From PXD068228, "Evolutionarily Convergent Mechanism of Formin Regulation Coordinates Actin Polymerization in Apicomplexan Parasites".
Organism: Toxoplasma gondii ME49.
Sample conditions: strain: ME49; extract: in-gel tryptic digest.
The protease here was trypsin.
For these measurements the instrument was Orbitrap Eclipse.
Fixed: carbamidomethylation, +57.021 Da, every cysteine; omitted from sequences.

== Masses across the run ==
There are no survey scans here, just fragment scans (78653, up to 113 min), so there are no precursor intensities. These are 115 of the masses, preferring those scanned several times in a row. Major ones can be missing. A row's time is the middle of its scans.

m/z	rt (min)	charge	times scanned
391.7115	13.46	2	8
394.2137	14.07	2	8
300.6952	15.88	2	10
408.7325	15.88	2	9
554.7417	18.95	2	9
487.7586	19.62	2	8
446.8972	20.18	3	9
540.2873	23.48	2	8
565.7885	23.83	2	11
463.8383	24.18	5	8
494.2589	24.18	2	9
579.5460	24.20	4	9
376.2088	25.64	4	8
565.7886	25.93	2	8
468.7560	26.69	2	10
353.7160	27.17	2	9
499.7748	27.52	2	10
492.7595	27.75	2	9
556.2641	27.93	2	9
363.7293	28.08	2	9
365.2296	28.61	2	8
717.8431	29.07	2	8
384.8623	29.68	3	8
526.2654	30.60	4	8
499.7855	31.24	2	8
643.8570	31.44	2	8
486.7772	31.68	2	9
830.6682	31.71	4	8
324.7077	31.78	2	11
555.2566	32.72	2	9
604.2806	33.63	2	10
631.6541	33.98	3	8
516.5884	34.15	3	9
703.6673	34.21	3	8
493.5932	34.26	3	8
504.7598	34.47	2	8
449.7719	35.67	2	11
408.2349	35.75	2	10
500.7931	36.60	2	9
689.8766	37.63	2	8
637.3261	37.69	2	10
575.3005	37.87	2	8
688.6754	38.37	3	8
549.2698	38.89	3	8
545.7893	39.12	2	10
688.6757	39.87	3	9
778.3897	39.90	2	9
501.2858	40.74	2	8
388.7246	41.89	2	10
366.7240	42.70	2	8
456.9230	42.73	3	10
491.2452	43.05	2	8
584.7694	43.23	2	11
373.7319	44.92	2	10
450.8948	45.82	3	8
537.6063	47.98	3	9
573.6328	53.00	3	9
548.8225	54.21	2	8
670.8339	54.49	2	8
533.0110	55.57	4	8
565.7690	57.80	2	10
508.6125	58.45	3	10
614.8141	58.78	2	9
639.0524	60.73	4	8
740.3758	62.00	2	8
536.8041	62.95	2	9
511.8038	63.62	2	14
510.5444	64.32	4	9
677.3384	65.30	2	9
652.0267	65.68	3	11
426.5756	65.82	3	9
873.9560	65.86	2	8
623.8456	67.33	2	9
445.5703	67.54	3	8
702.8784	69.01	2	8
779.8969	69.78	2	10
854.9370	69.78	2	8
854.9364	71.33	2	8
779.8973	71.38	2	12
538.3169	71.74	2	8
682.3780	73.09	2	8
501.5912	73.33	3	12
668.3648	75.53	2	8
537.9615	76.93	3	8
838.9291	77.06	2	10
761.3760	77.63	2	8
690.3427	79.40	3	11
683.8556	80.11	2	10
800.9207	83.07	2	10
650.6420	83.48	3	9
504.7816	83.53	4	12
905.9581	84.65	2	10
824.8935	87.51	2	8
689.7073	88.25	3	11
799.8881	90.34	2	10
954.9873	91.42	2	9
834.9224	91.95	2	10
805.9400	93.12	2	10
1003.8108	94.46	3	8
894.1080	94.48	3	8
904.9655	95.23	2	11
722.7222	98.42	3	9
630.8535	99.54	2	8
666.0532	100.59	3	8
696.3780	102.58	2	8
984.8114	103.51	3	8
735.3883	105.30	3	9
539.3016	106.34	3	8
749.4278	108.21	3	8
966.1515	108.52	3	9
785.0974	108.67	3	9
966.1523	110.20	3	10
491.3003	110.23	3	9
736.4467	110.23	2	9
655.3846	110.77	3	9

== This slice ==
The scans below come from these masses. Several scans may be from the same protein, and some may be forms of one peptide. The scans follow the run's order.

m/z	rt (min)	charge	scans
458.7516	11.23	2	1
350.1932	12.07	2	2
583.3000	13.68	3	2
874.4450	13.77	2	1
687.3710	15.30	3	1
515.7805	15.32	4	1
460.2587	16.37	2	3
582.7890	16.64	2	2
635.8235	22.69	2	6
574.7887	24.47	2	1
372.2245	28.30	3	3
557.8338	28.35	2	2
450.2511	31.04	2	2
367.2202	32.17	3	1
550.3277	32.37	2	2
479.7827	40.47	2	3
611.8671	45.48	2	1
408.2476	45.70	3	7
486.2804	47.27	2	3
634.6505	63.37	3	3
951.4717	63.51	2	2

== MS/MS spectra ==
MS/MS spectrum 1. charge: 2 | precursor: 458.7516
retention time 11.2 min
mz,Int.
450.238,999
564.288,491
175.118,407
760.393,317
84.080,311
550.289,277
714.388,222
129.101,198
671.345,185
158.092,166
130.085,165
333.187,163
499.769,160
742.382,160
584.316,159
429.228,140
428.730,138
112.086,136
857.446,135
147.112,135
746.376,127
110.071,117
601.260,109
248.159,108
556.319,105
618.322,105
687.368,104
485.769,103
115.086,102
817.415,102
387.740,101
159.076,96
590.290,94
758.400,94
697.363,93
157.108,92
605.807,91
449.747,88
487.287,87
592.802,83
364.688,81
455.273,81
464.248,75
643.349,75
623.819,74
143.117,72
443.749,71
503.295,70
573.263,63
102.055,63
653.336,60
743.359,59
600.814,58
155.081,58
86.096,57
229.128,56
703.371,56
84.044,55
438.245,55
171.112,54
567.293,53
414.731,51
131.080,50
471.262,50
Sequence: RGLQESAR
Estimated confidence: high
Also possible: none close
Fragment ions:
175.118,y1 +R
333.187,y3 +SA
590.290,y5 +QE
703.371,y6 +L
760.393,y7 +G
455.273,b4
584.316,b5 +E
671.345,b6 +S
742.382,b7 +A
157.108,y1-H2O
158.092,y1-NH3
229.128,y2-NH3
573.263,y5-NH3
743.359,y7-NH3
438.245,b4-NH3
567.293,b5-NH3
653.336,b6-H2O
556.319,a5
643.349,a6
714.388,a7
449.747,precursor-H2O 2+
450.238,precursor-NH3 2+
84.044,immonium E-H2O
86.096,immonium L/I
102.055,immonium E
112.086,immonium R-NH3
Probably mixed in: VAQDQVTR, charge 2, m/z 458.75; its peaks: b2 171.112, y4 503.295, y5 618.322, y6 746.376, y7 817.415

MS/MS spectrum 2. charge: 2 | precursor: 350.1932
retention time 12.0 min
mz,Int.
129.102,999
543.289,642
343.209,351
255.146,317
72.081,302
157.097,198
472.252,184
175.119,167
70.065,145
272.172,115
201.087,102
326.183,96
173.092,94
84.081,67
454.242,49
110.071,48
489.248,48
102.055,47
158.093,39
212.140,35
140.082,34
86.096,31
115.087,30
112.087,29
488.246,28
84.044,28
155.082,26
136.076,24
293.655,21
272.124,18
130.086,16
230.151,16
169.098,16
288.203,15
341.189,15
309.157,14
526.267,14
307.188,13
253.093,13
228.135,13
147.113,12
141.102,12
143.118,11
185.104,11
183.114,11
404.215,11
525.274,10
Sequence: GVAEAPR
Estimated confidence: high
Also possible: none close
Fragment ions:
175.119,y1 +R
272.172,y2 +P
343.209,y3 +A
472.252,y4 +E
543.289,y5 +A
157.097,b2 +GV
228.135,b3 +A
158.093,y1-NH3
255.146,y2-NH3
326.183,y3-NH3
454.242,y4-H2O
526.267,y5-NH3
129.102,a2
341.189,precursor-H2O 2+
141.102,int(AP-CO)
169.098,int(AP)
173.092,int(AE-CO)
201.087,int(AE)
272.124,int(AEA)
70.065,immonium P
72.081,immonium V
84.044,immonium E-H2O
102.055,immonium E
112.087,immonium R-NH3

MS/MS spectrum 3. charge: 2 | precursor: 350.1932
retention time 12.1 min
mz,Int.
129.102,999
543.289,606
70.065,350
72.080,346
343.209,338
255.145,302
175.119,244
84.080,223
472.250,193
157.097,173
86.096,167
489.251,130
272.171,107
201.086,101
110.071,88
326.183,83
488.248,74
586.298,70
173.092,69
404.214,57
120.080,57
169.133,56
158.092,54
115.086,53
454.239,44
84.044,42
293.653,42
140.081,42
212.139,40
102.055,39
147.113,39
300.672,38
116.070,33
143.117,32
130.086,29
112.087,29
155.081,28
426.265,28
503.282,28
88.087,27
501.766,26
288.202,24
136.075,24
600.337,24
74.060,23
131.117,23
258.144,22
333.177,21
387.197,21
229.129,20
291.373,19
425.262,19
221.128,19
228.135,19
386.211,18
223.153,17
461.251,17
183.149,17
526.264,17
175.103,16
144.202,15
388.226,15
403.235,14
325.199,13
Same precursor as scan 2 and at about the same time. Recurring here: scan 2's b2, b3, y1, y2, y3, y4 and y5.
Sequence: GVAEAPR
Estimated confidence: high
Also possible: none close
Fragment ions:
175.119,y1 +R
272.171,y2 +P
343.209,y3 +A
472.250,y4 +E
543.289,y5 +A
157.097,b2 +GV
228.135,b3 +A
158.092,y1-NH3
255.145,y2-NH3
325.199,y3-H2O
326.183,y3-NH3
454.239,y4-H2O
526.264,y5-NH3
129.102,a2
173.092,int(AE-CO)
201.086,int(AE)
70.065,immonium P
72.080,immonium V
84.044,immonium E-H2O
102.055,immonium E
112.087,immonium R-NH3

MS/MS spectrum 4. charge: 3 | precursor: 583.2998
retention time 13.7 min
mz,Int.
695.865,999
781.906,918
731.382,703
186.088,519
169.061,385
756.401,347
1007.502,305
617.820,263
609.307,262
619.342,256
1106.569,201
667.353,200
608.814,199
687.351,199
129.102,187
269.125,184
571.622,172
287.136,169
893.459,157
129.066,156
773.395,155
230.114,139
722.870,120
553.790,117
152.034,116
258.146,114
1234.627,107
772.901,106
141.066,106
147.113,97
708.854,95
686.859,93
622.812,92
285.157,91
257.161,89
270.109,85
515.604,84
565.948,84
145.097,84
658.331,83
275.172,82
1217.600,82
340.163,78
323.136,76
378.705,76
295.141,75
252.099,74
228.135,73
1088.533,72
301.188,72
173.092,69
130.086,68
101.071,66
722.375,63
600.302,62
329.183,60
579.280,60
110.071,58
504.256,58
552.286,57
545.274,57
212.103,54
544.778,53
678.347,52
Sequence: GQTAGVQVNHHGSSLQK
Estimated confidence: high
Also possible: none close
Fragment ions:
147.113,y1 +K
275.172,y2 +Q
619.342,y6
756.401,y7 +H
378.705,y7 2+
893.459,y8 +H
1007.502,y9 +N
504.256,y9 2+
1106.569,y10 +V
553.790,y10 2+
1234.627,y11 +Q
617.820,y11 2+
667.353,y12 2+ +V
695.865,y13 2+ +G
731.382,y14 2+ +A
781.906,y15 2+ +T
186.088,b2 +GQ
287.136,b3 +T
129.102,y1-H2O
130.086,y1-NH3
257.161,y2-H2O
258.146,y2-NH3
545.274,y10-NH3 2+
1217.600,y11-NH3
608.814,y11-H2O 2+
609.307,y11-NH3 2+
686.859,y13-H2O 2+
687.351,y13-NH3 2+
722.375,y14-H2O 2+
722.870,y14-NH3 2+
772.901,y15-H2O 2+
773.395,y15-NH3 2+
169.061,b2-NH3
269.125,b3-H2O
270.109,b3-NH3
340.163,b4-H2O
129.066,int(AG)
145.097,int(TA-CO)
173.092,int(TA)
212.103,int(QT-H2O)
228.135,int(VQ)
230.114,int(QT)
285.157,int(GVQ)
329.183,int(SLQ)
101.071,immonium Q
110.071,immonium H

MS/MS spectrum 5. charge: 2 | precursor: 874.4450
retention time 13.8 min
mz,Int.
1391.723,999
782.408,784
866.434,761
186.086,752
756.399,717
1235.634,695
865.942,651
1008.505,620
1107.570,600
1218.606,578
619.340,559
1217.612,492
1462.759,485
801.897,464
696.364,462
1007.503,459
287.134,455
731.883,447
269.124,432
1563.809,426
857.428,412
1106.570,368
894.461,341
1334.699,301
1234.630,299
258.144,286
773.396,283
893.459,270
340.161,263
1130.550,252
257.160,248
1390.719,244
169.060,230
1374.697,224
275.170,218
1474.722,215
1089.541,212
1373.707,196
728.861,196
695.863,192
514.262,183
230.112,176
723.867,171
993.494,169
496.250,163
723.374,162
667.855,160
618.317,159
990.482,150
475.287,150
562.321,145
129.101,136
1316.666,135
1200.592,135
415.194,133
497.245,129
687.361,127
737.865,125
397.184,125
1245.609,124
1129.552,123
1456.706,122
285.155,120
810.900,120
The same neutral mass as scan 4, at another charge and at about the same time. Shared peaks include that scan's y2, y6, y7, y8, y9, y10, y11 and y13 2+.
Sequence: GQTAGVQVNHHGSSLQK
Estimated confidence: high
Also possible: none close
Fragment ions:
275.170,y2 +QK
475.287,y4 +SL
562.321,y5 +S
619.340,y6 +G
756.399,y7 +H
893.459,y8 +H
1007.503,y9 +N
1106.570,y10 +V
1234.630,y11 +Q
1390.719,y13 +GV
695.863,y13 2+
186.086,b2 +GQ
287.134,b3 +T
415.194,b5 +AG
514.262,b6 +V
1129.552,b11
129.101,y1-H2O
257.160,y2-H2O
258.144,y2-NH3
990.482,y9-NH3
1089.541,y10-NH3
1217.612,y11-NH3
1316.666,y12-NH3
773.396,y15-NH3 2+
169.060,b2-NH3
269.124,b3-H2O
340.161,b4-H2O
397.184,b5-H2O
496.250,b6-H2O
723.374,b8-H2O
1456.706,b15-NH3
230.112,int(QT)
285.155,int(GVQ)
1218.606,y11-NH3 isotope

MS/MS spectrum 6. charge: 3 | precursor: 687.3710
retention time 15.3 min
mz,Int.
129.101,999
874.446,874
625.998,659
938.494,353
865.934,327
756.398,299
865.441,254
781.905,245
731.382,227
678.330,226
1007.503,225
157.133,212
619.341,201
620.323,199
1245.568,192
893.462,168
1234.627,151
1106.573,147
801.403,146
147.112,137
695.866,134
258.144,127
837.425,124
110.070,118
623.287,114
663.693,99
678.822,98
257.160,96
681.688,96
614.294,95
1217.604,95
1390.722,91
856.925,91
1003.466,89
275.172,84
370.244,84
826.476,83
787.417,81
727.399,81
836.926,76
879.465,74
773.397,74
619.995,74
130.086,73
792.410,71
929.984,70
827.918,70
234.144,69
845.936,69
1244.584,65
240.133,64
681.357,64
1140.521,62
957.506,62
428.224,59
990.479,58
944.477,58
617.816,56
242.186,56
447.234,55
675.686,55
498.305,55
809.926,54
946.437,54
Against scan 4, the neutral mass is about 312.21 Da heavier. The peaks in common include that scan's y8, y9, y10, y11, y11 2+, y13 2+, y14 2+ and y15 2+. Shifted by that mass: that scan's b2 to 498.305 (b5 here).
Sequence: ALKGQTAGVQVNHHGSSLQK
Estimated confidence: high
Also possible: none close
Fragment ions:
147.112,y1 +K
275.172,y2 +Q
619.341,y6
756.398,y7 +H
893.462,y8 +H
447.234,y8 2+
1007.503,y9 +N
1106.573,y10 +V
1234.627,y11 +Q
617.816,y11 2+
1390.722,y13 +GV
695.866,y13 2+
731.382,y14 2+ +A
781.905,y15 2+ +T
845.936,y16 2+ +Q
874.446,y17 2+ +G
938.494,y18 2+ +K
625.998,y18 3+
663.693,y19 3+ +L
370.244,b4
498.305,b5 +Q
727.399,b8 +TAG
826.476,b9 +V
836.926,b17 2+
957.506,b19 2+ +LQ
129.101,y1-H2O
130.086,y1-NH3
257.160,y2-H2O
258.144,y2-NH3
990.479,y9-NH3
1217.604,y11-NH3
773.397,y15-NH3 2+
837.425,y16-NH3 2+
865.441,y17-H2O 2+
865.934,y17-NH3 2+
929.984,y18-NH3 2+
827.918,b17-H2O 2+
157.133,a2
681.357,precursor-H2O 3+
681.688,precursor-NH3 3+
242.186,int(LK)
110.070,immonium H

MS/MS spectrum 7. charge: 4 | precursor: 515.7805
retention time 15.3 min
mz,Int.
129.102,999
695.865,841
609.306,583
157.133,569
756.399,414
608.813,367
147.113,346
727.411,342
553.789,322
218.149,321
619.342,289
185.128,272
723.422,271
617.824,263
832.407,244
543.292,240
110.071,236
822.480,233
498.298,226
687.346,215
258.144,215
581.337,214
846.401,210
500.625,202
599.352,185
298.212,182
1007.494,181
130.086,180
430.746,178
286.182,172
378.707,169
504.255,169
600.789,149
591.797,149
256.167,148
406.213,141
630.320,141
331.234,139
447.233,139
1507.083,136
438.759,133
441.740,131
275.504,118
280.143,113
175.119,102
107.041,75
The same neutral mass as scan 6, in a different charge state and at about the same time. Shared peaks include that scan's b8, y1, y6, y7, y8 2+, y9, y11 2+ and y13 2+.
Sequence: ALKGQTAGVQVNHHGSSLQK
Estimated confidence: high
Also possible: none close
Fragment ions:
147.113,y1 +K
619.342,y6
756.399,y7 +H
378.707,y7 2+
447.233,y8 2+ +H
1007.494,y9 +N
504.255,y9 2+
553.789,y10 2+ +V
617.824,y11 2+ +Q
695.865,y13 2+ +GV
185.128,b2 +AL
599.352,b6
727.411,b8 +AG
129.102,y1-H2O
130.086,y1-NH3
258.144,y2-NH3
608.813,y11-H2O 2+
609.306,y11-NH3 2+
687.346,y13-NH3 2+
581.337,b6-H2O
157.133,a2
110.071,immonium H

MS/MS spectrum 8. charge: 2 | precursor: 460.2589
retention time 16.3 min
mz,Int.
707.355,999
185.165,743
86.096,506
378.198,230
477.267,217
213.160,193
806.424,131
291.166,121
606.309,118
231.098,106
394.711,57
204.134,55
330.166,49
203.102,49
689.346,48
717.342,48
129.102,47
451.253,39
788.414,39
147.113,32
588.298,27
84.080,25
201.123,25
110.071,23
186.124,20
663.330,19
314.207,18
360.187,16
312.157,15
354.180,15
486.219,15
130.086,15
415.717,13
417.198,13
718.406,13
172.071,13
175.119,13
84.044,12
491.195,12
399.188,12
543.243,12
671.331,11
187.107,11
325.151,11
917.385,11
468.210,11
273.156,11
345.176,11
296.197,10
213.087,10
Sequence: LVTEVSSGK
Estimated confidence: high
Also possible: none close
Fragment ions:
147.113,y1 +K
204.134,y2 +G
291.166,y3 +S
378.198,y4 +S
477.267,y5 +V
606.309,y6 +E
707.355,y7 +T
354.180,y7 2+
806.424,y8 +V
213.160,b2 +LV
314.207,b3 +T
129.102,y1-H2O
130.086,y1-NH3
186.124,y2-H2O
187.107,y2-NH3
273.156,y3-H2O
360.187,y4-H2O
588.298,y6-H2O
689.346,y7-H2O
345.176,y7-H2O 2+
788.414,y8-H2O
394.711,y8-H2O 2+
296.197,b3-H2O
185.165,a2
451.253,precursor-H2O 2+
201.123,int(VT)
203.102,int(TE-CO)
213.087,int(TE-H2O)
231.098,int(TE)
312.157,int(VTE-H2O)
330.166,int(VTE)
417.198,int(TEVS)
84.044,immonium E-H2O
84.080,immonium K-NH3
86.096,immonium L/I

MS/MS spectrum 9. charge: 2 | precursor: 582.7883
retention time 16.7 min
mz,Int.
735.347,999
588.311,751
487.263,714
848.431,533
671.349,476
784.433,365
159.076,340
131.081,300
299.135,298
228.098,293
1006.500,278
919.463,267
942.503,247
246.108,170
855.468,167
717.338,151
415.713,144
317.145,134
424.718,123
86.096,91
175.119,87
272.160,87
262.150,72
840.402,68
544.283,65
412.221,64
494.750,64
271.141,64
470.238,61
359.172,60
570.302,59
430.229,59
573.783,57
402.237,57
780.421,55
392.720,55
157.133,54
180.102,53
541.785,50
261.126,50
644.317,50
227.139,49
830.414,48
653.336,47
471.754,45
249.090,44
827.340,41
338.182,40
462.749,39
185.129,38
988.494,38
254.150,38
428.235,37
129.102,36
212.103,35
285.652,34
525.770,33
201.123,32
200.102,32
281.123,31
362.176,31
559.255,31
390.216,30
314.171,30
Sequence: SASALM[+15.9949]TPQSR
Estimated confidence: high
Also possible: none close
Fragment ions:
175.119,y1 +R
262.150,y2 +S
487.263,y4 +PQ
588.311,y5 +T
735.347,y6 +M[+15.9949]
848.431,y7 +L
424.718,y7 2+
919.463,y8 +A
1006.500,y9 +S
159.076,b2 +SA
246.108,b3 +S
317.145,b4 +A
430.229,b5 +L
470.238,y4-NH3
570.302,y5-H2O
285.652,y5-H2O 2+
671.349,y6-CH4SO
717.338,y6-H2O
359.172,y6-H2O 2+
784.433,y7-CH4SO
830.414,y7-H2O
392.720,y7-CH4SO 2+
415.713,y7-H2O 2+
855.468,y8-CH4SO
942.503,y9-CH4SO
988.494,y9-H2O
494.750,y9-H2O 2+
228.098,b3-H2O
299.135,b4-H2O
412.221,b5-H2O
559.255,b6-H2O
131.081,a2
402.237,a5
573.783,precursor-H2O 2+
157.133,int(AL-CO)
185.129,int(AL)
249.090,int(M[+15.9949]T)
254.150,int(SAL-H2O)
261.126,int(LM[+15.9949])
272.160,int(SAL)
362.176,int(LM[+15.9949]T)
86.096,immonium L/I

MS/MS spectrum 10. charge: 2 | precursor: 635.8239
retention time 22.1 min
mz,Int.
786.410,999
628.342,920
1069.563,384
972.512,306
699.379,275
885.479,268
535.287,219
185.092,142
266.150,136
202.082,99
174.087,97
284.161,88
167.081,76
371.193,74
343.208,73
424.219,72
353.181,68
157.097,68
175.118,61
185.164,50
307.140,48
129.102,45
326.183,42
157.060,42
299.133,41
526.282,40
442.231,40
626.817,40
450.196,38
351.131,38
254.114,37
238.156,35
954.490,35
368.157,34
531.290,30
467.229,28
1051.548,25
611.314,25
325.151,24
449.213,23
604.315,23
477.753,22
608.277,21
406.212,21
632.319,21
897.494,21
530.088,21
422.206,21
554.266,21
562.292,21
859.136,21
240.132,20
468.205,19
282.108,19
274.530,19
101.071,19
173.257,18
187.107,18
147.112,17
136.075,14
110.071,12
Sequence: NSPSVSAPSTPAR
Estimated confidence: high
Also possible: none close
Fragment ions:
175.118,y1 +R
343.208,y3 +PA
531.290,y5 +ST
628.342,y6 +P
699.379,y7 +A
786.410,y8 +S
885.479,y9 +V
972.512,y10 +S
1069.563,y11 +P
535.287,y11 2+
202.082,b2 +NS
299.133,b3 +P
326.183,y3-NH3
611.314,y6-NH3
477.753,y10-H2O 2+
1051.548,y11-H2O
526.282,y11-H2O 2+
282.108,b3-NH3
368.157,b4-H2O
467.229,b5-H2O
468.205,b5-NH3
174.087,a2
626.817,precursor-H2O 2+
157.097,int(SP-CO)
167.081,int(SP-H2O)
185.092,int(SP)
187.107,int(SV)
266.150,int(PSV-H2O)
284.161,int(PSV)
371.193,int(SPSV)
442.231,int(PSVSA)

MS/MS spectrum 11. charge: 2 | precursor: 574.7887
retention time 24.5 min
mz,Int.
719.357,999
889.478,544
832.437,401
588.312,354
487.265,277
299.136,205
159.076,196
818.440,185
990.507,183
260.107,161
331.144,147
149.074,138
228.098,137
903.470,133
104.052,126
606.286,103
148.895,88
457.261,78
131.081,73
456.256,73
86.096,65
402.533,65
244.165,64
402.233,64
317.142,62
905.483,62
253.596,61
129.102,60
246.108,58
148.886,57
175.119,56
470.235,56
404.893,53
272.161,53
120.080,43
Against scan 9, this peptide measures about 16.00 Da lighter. Recurring here: that scan's b2, b3, b4, y1, y4 and y5. Moved by the same mass: that scan's y6 to 719.357, y7 to 832.437, y8 to 903.470, y9 to 990.507.
Sequence: SASALMTPQSR
Estimated confidence: high
Also possible: none close
Fragment ions:
175.119,y1 +R
487.265,y4 +PQS
588.312,y5 +T
719.357,y6 +M
832.437,y7 +L
903.470,y8 +A
990.507,y9 +S
159.076,b2 +SA
246.108,b3 +S
317.142,b4 +A
470.235,y4-NH3
228.098,b3-H2O
299.136,b4-H2O
131.081,a2
272.161,int(SAL)
86.096,immonium L/I
104.052,immonium M

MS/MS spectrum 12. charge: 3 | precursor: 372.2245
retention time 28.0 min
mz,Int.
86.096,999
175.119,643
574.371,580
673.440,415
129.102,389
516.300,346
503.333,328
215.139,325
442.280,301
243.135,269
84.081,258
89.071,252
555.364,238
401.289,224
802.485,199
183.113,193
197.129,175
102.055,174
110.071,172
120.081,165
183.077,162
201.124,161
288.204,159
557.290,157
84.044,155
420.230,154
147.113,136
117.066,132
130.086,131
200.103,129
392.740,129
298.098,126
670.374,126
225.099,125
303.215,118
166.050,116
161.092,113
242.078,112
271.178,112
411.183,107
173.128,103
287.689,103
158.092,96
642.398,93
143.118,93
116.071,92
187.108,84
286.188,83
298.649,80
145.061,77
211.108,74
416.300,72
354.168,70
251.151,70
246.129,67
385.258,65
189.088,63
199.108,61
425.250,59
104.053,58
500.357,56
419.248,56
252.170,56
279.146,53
Sequence: AQLEVASLKR
Estimated confidence: high
Also possible: none close
Fragment ions:
175.119,y1 +R
303.215,y2 +K
416.300,y3 +L
503.333,y4 +S
252.170,y4 2+
574.371,y5 +A
287.689,y5 2+
673.440,y6 +V
802.485,y7 +E
200.103,b2 +AQ
158.092,y1-NH3
286.188,y2-NH3
392.740,y7-H2O 2+
183.077,b2-NH3
84.044,immonium E-H2O
84.081,immonium K-NH3
86.096,immonium L/I
102.055,immonium E

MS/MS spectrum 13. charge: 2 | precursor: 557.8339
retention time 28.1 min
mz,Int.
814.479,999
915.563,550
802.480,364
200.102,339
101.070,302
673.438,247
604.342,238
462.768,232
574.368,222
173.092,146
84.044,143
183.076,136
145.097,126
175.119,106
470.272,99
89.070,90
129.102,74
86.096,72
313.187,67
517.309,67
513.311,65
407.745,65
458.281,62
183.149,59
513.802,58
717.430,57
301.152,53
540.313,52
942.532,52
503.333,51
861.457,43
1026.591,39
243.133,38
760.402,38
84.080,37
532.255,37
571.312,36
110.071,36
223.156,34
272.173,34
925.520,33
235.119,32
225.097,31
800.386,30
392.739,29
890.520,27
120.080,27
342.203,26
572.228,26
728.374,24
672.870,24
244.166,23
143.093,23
The same neutral mass as scan 12, at another charge and at about the same time. The peaks in common include that scan's b2, y1, y4, y5, y6 and y7.
Sequence: AQLEVASLKR
Estimated confidence: high
Also possible: none close
Fragment ions:
175.119,y1 +R
503.333,y4 +SLK
574.368,y5 +A
673.438,y6 +V
802.480,y7 +E
915.563,y8 +L
458.281,y8 2+
200.102,b2 +AQ
313.187,b3 +L
392.739,y7-H2O 2+
1026.591,y9-NH3
513.311,y9-H2O 2+
513.802,y9-NH3 2+
183.076,b2-NH3
243.133,int(LE)
342.203,int(LEV)
84.044,immonium E-H2O
84.080,immonium K-NH3
86.096,immonium L/I
101.070,immonium Q
Probably mixed in: TAQPISGATIR, charge 2, m/z 557.81; its peaks: b2 173.092, b3 301.152, y5 517.309, y6 604.342, y7 717.430, y8 814.479, y9 942.532

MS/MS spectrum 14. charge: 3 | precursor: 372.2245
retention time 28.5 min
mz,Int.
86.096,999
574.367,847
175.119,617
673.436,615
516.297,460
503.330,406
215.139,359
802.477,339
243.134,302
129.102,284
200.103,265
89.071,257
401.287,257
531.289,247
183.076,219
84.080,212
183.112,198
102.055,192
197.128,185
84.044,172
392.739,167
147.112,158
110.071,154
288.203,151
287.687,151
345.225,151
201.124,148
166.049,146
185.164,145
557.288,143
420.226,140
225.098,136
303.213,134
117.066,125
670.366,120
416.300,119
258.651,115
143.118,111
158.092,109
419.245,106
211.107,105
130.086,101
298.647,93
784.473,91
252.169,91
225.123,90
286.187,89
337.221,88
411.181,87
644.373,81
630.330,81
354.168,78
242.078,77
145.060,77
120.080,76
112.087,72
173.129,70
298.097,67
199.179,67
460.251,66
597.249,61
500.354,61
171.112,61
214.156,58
Same precursor as scan 12 and at about the same time. The peaks in common include scan 12's y2, y3, y4, y4 2+, y5, y5 2+, y6 and y7.
Sequence: AQLEVASLKR
Estimated confidence: high
Also possible: none close
Fragment ions:
175.119,y1 +R
303.213,y2 +K
416.300,y3 +L
503.330,y4 +S
252.169,y4 2+
574.367,y5 +A
287.687,y5 2+
673.436,y6 +V
337.221,y6 2+
802.477,y7 +E
200.103,b2 +AQ
158.092,y1-NH3
286.187,y2-NH3
784.473,y7-H2O
392.739,y7-H2O 2+
183.076,b2-NH3
143.118,int(VA-CO)
171.112,int(VA)
173.129,int(SL-CO)
183.112,int(SL-H2O)
201.124,int(SL)
215.139,int(LE-CO)
225.123,int(LE-H2O)
243.134,int(LE)
84.044,immonium E-H2O
84.080,immonium K-NH3
86.096,immonium L/I
102.055,immonium E
112.087,immonium R-NH3

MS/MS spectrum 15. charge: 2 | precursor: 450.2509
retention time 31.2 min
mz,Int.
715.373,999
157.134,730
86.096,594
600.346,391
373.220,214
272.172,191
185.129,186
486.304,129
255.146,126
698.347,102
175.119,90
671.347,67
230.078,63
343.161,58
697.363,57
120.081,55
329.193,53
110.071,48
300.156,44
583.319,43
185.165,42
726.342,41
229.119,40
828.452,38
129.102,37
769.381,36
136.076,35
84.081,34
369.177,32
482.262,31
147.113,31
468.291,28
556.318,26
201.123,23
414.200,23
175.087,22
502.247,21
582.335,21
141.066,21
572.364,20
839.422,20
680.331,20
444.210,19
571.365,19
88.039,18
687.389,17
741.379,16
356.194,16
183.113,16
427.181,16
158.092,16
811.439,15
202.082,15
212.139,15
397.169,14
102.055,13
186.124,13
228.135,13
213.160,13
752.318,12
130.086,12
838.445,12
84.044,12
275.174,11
Sequence: ALDNLTPR
Estimated confidence: high
Also possible: none close
Fragment ions:
175.119,y1 +R
272.172,y2 +P
373.220,y3 +T
486.304,y4 +L
600.346,y5 +N
715.373,y6 +D
828.452,y7 +L
185.129,b2 +AL
300.156,b3 +D
414.200,b4 +N
158.092,y1-NH3
255.146,y2-NH3
356.194,y3-NH3
468.291,y4-H2O
582.335,y5-H2O
583.319,y5-NH3
697.363,y6-H2O
698.347,y6-NH3
811.439,y7-NH3
397.169,b4-NH3
157.134,a2
201.123,int(LD-CO)
202.082,int(DN-CO)
228.135,int(NL)
229.119,int(LD)
230.078,int(DN)
343.161,int(LDN)
444.210,int(DNLT)
86.096,immonium L/I
88.039,immonium D

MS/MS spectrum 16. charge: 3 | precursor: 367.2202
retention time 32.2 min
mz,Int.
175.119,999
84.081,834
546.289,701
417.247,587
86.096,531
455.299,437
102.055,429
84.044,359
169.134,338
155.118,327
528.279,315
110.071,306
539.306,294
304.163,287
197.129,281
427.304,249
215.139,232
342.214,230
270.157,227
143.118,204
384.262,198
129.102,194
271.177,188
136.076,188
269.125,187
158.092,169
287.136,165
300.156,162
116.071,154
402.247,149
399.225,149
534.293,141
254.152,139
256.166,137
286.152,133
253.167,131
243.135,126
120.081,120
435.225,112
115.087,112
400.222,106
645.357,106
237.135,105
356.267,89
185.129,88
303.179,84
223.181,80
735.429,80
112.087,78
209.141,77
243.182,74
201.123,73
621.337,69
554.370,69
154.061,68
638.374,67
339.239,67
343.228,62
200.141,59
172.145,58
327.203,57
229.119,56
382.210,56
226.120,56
Sequence: KAALAVELER
Estimated confidence: high
Also possible: none close
Fragment ions:
175.119,y1 +R
304.163,y2 +E
417.247,y3 +L
546.289,y4 +E
645.357,y5 +V
200.141,b2 +KA
271.177,b3 +A
384.262,b4 +L
455.299,b5 +A
554.370,b6 +V
158.092,y1-NH3
286.152,y2-H2O
287.136,y2-NH3
400.222,y3-NH3
528.279,y4-H2O
253.167,b3-H2O
254.152,b3-NH3
172.145,a2
243.182,a3
356.267,a4
427.304,a5
185.129,int(AL)
201.123,int(VE-CO)
215.139,int(EL-CO)
229.119,int(VE)
243.135,int(EL)
256.166,int(AAL)
300.156,int(AVE)
327.203,int(AALA)
84.044,immonium E-H2O
84.081,immonium K-NH3
86.096,immonium L/I
102.055,immonium E
112.087,immonium R-NH3

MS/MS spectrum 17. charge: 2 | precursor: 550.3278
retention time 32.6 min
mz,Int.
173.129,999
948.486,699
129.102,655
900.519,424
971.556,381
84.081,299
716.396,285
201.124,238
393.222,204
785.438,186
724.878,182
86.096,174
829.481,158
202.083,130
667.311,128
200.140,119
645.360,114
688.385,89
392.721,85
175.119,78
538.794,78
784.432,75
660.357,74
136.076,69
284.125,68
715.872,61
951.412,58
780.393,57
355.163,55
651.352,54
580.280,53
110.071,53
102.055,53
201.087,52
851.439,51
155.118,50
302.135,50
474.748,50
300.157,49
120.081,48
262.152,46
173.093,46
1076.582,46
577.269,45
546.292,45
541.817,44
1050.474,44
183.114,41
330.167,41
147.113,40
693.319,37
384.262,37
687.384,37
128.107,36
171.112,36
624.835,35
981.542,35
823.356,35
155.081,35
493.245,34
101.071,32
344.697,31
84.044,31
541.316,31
Same neutral mass as scan 16, in a different charge state and at about the same time. Recurring here: that scan's b2, b4, y1, y4 and y5.
Sequence: KAALAVELER
Estimated confidence: high
Also possible: none close
Fragment ions:
175.119,y1 +R
546.292,y4 +ELE
645.360,y5 +V
716.396,y6 +A
829.481,y7 +L
900.519,y8 +A
971.556,y9 +A
200.140,b2 +KA
384.262,b4 +AL
183.114,b2-NH3
541.817,precursor-NH3 2+
300.157,int(AVE)
84.044,immonium E-H2O
84.081,immonium K-NH3
86.096,immonium L/I
102.055,immonium E
Probably mixed in: SIEATAKPALSSSCVK, charge 3, m/z 550.29; its peaks: y1 147.113, b2 201.124, b3 330.167, y4 493.245, y5 580.280, y6 667.311, y7 780.393, y9 948.486, y10 1076.582

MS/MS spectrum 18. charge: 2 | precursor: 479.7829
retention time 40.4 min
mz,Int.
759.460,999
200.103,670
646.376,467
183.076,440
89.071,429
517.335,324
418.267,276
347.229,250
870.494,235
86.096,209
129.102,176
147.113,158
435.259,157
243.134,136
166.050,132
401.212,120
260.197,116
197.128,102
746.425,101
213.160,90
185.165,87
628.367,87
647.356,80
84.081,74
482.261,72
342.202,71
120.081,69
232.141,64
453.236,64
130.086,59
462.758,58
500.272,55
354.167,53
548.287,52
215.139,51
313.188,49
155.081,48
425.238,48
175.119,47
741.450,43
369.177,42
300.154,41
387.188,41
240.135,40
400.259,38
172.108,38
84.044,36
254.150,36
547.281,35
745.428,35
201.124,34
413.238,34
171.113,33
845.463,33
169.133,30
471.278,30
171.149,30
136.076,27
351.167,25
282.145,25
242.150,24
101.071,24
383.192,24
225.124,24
Compared with scan 12, this peptide measures about 156.10 Da lighter. Shared peaks include scan 12's b2. Moved by the same mass: scan 12's y2 to 147.113 (y1 here), y3 to 260.197 (y2 here), y4 to 347.229 (y3 here), y5 to 418.267 (y4 here), y6 to 517.335 (y5 here).
Sequence: AQLEVASLK
Estimated confidence: high
Also possible: none close
Fragment ions:
147.113,y1 +K
260.197,y2 +L
347.229,y3 +S
418.267,y4 +A
517.335,y5 +V
646.376,y6 +E
759.460,y7 +L
200.103,b2 +AQ
313.188,b3 +L
129.102,y1-H2O
130.086,y1-NH3
400.259,y4-H2O
201.124,y4-NH3 2+
628.367,y6-H2O
741.450,y7-H2O
870.494,y8-NH3
435.259,y8-H2O 2+
183.076,b2-NH3
172.108,a2
171.113,int(VA)
215.139,int(LE-CO)
225.124,int(LE-H2O)
242.150,int(QL)
243.134,int(LE)
282.145,int(EVA-H2O)
300.154,int(EVA)
342.202,int(LEV)
387.188,int(EVAS)
413.238,int(LEVA)
84.044,immonium E-H2O
84.081,immonium K-NH3
86.096,immonium L/I
101.071,immonium Q

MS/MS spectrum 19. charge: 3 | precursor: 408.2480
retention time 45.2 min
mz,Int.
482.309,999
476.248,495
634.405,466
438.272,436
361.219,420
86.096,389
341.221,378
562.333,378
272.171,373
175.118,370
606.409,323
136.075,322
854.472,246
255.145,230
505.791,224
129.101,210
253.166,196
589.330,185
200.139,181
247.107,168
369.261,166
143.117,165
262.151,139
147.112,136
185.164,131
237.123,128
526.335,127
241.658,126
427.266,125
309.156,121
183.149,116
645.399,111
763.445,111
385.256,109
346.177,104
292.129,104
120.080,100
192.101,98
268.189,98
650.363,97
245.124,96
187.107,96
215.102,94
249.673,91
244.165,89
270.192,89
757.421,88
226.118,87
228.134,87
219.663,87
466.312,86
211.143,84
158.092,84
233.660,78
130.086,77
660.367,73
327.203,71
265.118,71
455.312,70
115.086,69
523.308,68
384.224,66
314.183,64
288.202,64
Sequence: VLRPPALDVSR
Estimated confidence: high
Also possible: none close
Fragment ions:
175.118,y1 +R
262.151,y2 +S
361.219,y3 +V
476.248,y4 +D
589.330,y5 +L
660.367,y6 +A
757.421,y7 +P
854.472,y8 +P
505.791,y9 2+ +R
562.333,y10 2+ +L
369.261,b3 +VLR
466.312,b4 +P
233.660,b4 2+
634.405,b6 +PA
158.092,y1-NH3
245.124,y2-NH3
185.164,a2
606.409,a6
86.096,immonium L/I
Probably mixed in: AKNLVVDPLPR, charge 3, m/z 407.92; its peaks: b2 200.139, y2 272.171, b3 314.183, y3 385.256, b4 427.266, y4 482.309, b5 526.335

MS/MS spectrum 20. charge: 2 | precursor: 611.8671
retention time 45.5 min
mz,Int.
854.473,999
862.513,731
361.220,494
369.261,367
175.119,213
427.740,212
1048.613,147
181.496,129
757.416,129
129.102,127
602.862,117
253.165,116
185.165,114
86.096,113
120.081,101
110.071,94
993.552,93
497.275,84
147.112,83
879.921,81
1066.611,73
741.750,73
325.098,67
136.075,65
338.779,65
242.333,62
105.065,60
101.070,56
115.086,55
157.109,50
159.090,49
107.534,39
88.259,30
The same neutral mass as scan 19, in a different charge state and at about the same time. Shared peaks include scan 19's b3, y1, y3, y7 and y8.
Sequence: VLRPPALDVSR
Estimated confidence: fairly high
Also possible: none close
Fragment ions:
175.119,y1 +R
361.220,y3 +VS
757.416,y7
854.473,y8 +P
427.740,y8 2+
369.261,b3 +VLR
862.513,b8
1048.613,b10 +VS
157.109,y1-H2O
993.552,y9-NH3
497.275,y9-NH3 2+
185.165,a2
602.862,precursor-H2O 2+
86.096,immonium L/I

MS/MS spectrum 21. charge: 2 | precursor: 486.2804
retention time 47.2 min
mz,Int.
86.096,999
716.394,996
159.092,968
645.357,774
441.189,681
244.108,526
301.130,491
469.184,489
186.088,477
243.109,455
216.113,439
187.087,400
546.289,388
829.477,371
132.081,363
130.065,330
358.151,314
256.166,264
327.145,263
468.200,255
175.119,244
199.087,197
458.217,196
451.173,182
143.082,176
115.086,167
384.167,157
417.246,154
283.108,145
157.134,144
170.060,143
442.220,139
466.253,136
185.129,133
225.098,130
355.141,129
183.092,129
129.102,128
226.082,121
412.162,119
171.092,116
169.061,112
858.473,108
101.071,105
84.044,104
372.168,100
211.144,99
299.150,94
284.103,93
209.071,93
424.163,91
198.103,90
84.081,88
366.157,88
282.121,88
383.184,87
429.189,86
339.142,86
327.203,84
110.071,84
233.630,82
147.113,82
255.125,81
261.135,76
Against scan 16, this peptide measures about 128.09 Da lighter. Shared peaks include scan 16's y1, y3, y4 and y5. Shifted by that mass: that scan's b3 to 143.082 (b2 here), b4 to 256.166 (b3 here), b5 to 327.203 (b4 here).
Sequence: AALAVELER
Estimated confidence: high
Also possible: none close
Fragment ions:
175.119,y1 +R
417.246,y3 +LE
546.289,y4 +E
645.357,y5 +V
716.394,y6 +A
829.477,y7 +L
143.082,b2 +AA
256.166,b3 +L
327.203,b4 +A
115.086,a2
84.044,immonium E-H2O
86.096,immonium L/I

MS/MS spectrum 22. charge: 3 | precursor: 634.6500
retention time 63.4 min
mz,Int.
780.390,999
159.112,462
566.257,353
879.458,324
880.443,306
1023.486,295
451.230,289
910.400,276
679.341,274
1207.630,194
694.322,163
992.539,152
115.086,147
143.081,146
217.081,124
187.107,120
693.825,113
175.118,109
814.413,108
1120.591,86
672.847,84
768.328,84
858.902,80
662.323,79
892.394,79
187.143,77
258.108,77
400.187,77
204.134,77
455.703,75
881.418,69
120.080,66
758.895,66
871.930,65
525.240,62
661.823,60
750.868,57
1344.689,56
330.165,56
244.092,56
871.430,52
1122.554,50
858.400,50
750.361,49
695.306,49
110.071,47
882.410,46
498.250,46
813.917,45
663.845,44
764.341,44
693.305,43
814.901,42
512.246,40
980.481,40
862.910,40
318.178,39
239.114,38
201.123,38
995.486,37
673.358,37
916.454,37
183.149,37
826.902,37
Sequence: AADQATHSQLVTLDFER
Estimated confidence: high
Also possible: none close
Fragment ions:
175.118,y1 +R
451.230,y3 +FE
566.257,y4 +D
679.341,y5 +L
780.390,y6 +T
879.458,y7 +V
992.539,y8 +L
1120.591,y9 +Q
1207.630,y10 +S
1344.689,y11 +H
672.847,y11 2+
758.895,y13 2+ +AT
880.443,y15 2+ +DQ
143.081,b2 +AA
258.108,b3 +D
695.306,b7
910.400,b9 +SQ
455.703,b9 2+
1023.486,b10 +L
512.246,b10 2+
1122.554,b11 +V
663.845,y11-H2O 2+
813.917,y14-H2O 2+
814.413,y14-NH3 2+
871.430,y15-H2O 2+
871.930,y15-NH3 2+
764.341,b8-H2O
892.394,b9-H2O
115.086,a2
882.410,a9
995.486,a10
201.123,int(VT)
239.114,int(TH)
244.092,int(DQ)
330.165,int(TLD)
110.071,immonium H
120.080,immonium F

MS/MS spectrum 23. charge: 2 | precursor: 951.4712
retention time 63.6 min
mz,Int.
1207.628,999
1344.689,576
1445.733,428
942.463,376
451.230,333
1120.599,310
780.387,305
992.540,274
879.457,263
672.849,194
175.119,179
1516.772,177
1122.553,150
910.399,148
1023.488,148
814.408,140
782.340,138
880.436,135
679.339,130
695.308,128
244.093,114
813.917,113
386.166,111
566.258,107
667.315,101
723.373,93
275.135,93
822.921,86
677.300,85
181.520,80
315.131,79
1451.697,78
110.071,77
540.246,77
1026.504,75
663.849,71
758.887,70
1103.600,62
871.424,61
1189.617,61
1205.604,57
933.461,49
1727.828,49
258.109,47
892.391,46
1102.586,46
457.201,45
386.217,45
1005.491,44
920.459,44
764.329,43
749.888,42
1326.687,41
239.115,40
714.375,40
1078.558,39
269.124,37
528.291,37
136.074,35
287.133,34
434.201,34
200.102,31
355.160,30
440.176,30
The same neutral mass as scan 22, at another charge and at about the same time. Shared peaks include scan 22's y7, y8, y9, y10, y11, y11 2+, y13 2+ and y15 2+.
Sequence: AADQATHSQLVTLDFER
Estimated confidence: high
Also possible: none close
Fragment ions:
175.119,y1 +R
451.230,y3 +FE
566.258,y4 +D
679.339,y5 +L
780.387,y6 +T
879.457,y7 +V
992.540,y8 +L
1120.599,y9 +Q
1207.628,y10 +S
1344.689,y11 +H
672.849,y11 2+
1445.733,y12 +T
723.373,y12 2+
1516.772,y13 +A
758.887,y13 2+
822.921,y14 2+ +Q
880.436,y15 2+ +D
258.109,b3 +AAD
386.166,b4 +Q
457.201,b5 +A
695.308,b7 +TH
782.340,b8 +S
910.399,b9 +Q
1023.488,b10 +L
1122.553,b11 +V
1451.697,b14 +TLD
1727.828,b16 +FE
287.133,y2-NH3
434.201,y3-NH3
1102.586,y9-H2O
1189.617,y10-H2O
1326.687,y11-H2O
663.849,y11-H2O 2+
714.375,y12-H2O 2+
749.888,y13-H2O 2+
813.917,y14-H2O 2+
814.408,y14-NH3 2+
871.424,y15-H2O 2+
440.176,b5-NH3
540.246,b6-H2O
677.300,b7-H2O
764.329,b8-H2O
892.391,b9-H2O
667.315,a7
942.463,precursor-H2O 2+
200.102,int(QA)
239.115,int(TH)
244.093,int(DQ)
315.131,int(ADQ)
110.071,immonium H

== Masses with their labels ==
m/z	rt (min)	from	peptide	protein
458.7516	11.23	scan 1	RGLQESAR	Uncharacterized protein (A0A125YIE5)
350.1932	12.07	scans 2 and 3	GVAEAPR	Uncharacterized protein (A0A125YIE5)
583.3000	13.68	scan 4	GQTAGVQVNHHGSSLQK	Uncharacterized protein (A0A125YIE5)
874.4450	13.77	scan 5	GQTAGVQVNHHGSSLQK	Uncharacterized protein (A0A125YIE5)
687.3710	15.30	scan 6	ALKGQTAGVQVNHHGSSLQK	Uncharacterized protein (A0A125YIE5)
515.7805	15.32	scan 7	ALKGQTAGVQVNHHGSSLQK	Uncharacterized protein (A0A125YIE5)
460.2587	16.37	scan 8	LVTEVSSGK	Uncharacterized protein (A0A125YIE5)
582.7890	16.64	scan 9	SASALM[+15.9949]TPQSR	Uncharacterized protein (A0A125YIE5)
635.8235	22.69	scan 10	NSPSVSAPSTPAR	Uncharacterized protein (A0A125YIE5)
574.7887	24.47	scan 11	SASALMTPQSR	Uncharacterized protein (A0A125YIE5)
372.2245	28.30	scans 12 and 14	AQLEVASLKR	Uncharacterized protein (A0A125YIE5)
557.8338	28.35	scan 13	AQLEVASLKR	Uncharacterized protein (A0A125YIE5)
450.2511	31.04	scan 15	ALDNLTPR	Uncharacterized protein (A0A125YIE5)
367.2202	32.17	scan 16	KAALAVELER	Uncharacterized protein (A0A125YIE5)
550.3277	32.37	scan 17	KAALAVELER	Uncharacterized protein (A0A125YIE5)
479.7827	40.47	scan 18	AQLEVASLK	Uncharacterized protein (A0A125YIE5)
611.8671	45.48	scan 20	VLRPPALDVSR	Uncharacterized protein (A0A125YIE5)
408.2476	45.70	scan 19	VLRPPALDVSR	Uncharacterized protein (A0A125YIE5)
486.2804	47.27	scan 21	AALAVELER	Uncharacterized protein (A0A125YIE5)
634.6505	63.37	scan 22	AADQATHSQLVTLDFER	Uncharacterized protein (A0A125YIE5)
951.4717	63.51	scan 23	AADQATHSQLVTLDFER	Uncharacterized protein (A0A125YIE5)

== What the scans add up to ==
- Scans 1, 2, 3, 4, 5, 6, 7, 8, 9, 10, 11, 12, 13, 14, 15, 16, 17, 18, 19, 20, 21, 22 and 23: 14 peptides of Uncharacterized protein (TGME49_250820, A0A125YIE5). These scans cover residues 22-32, 44-67, 80-87, 118-141 and 143-199 of its 1156 residues.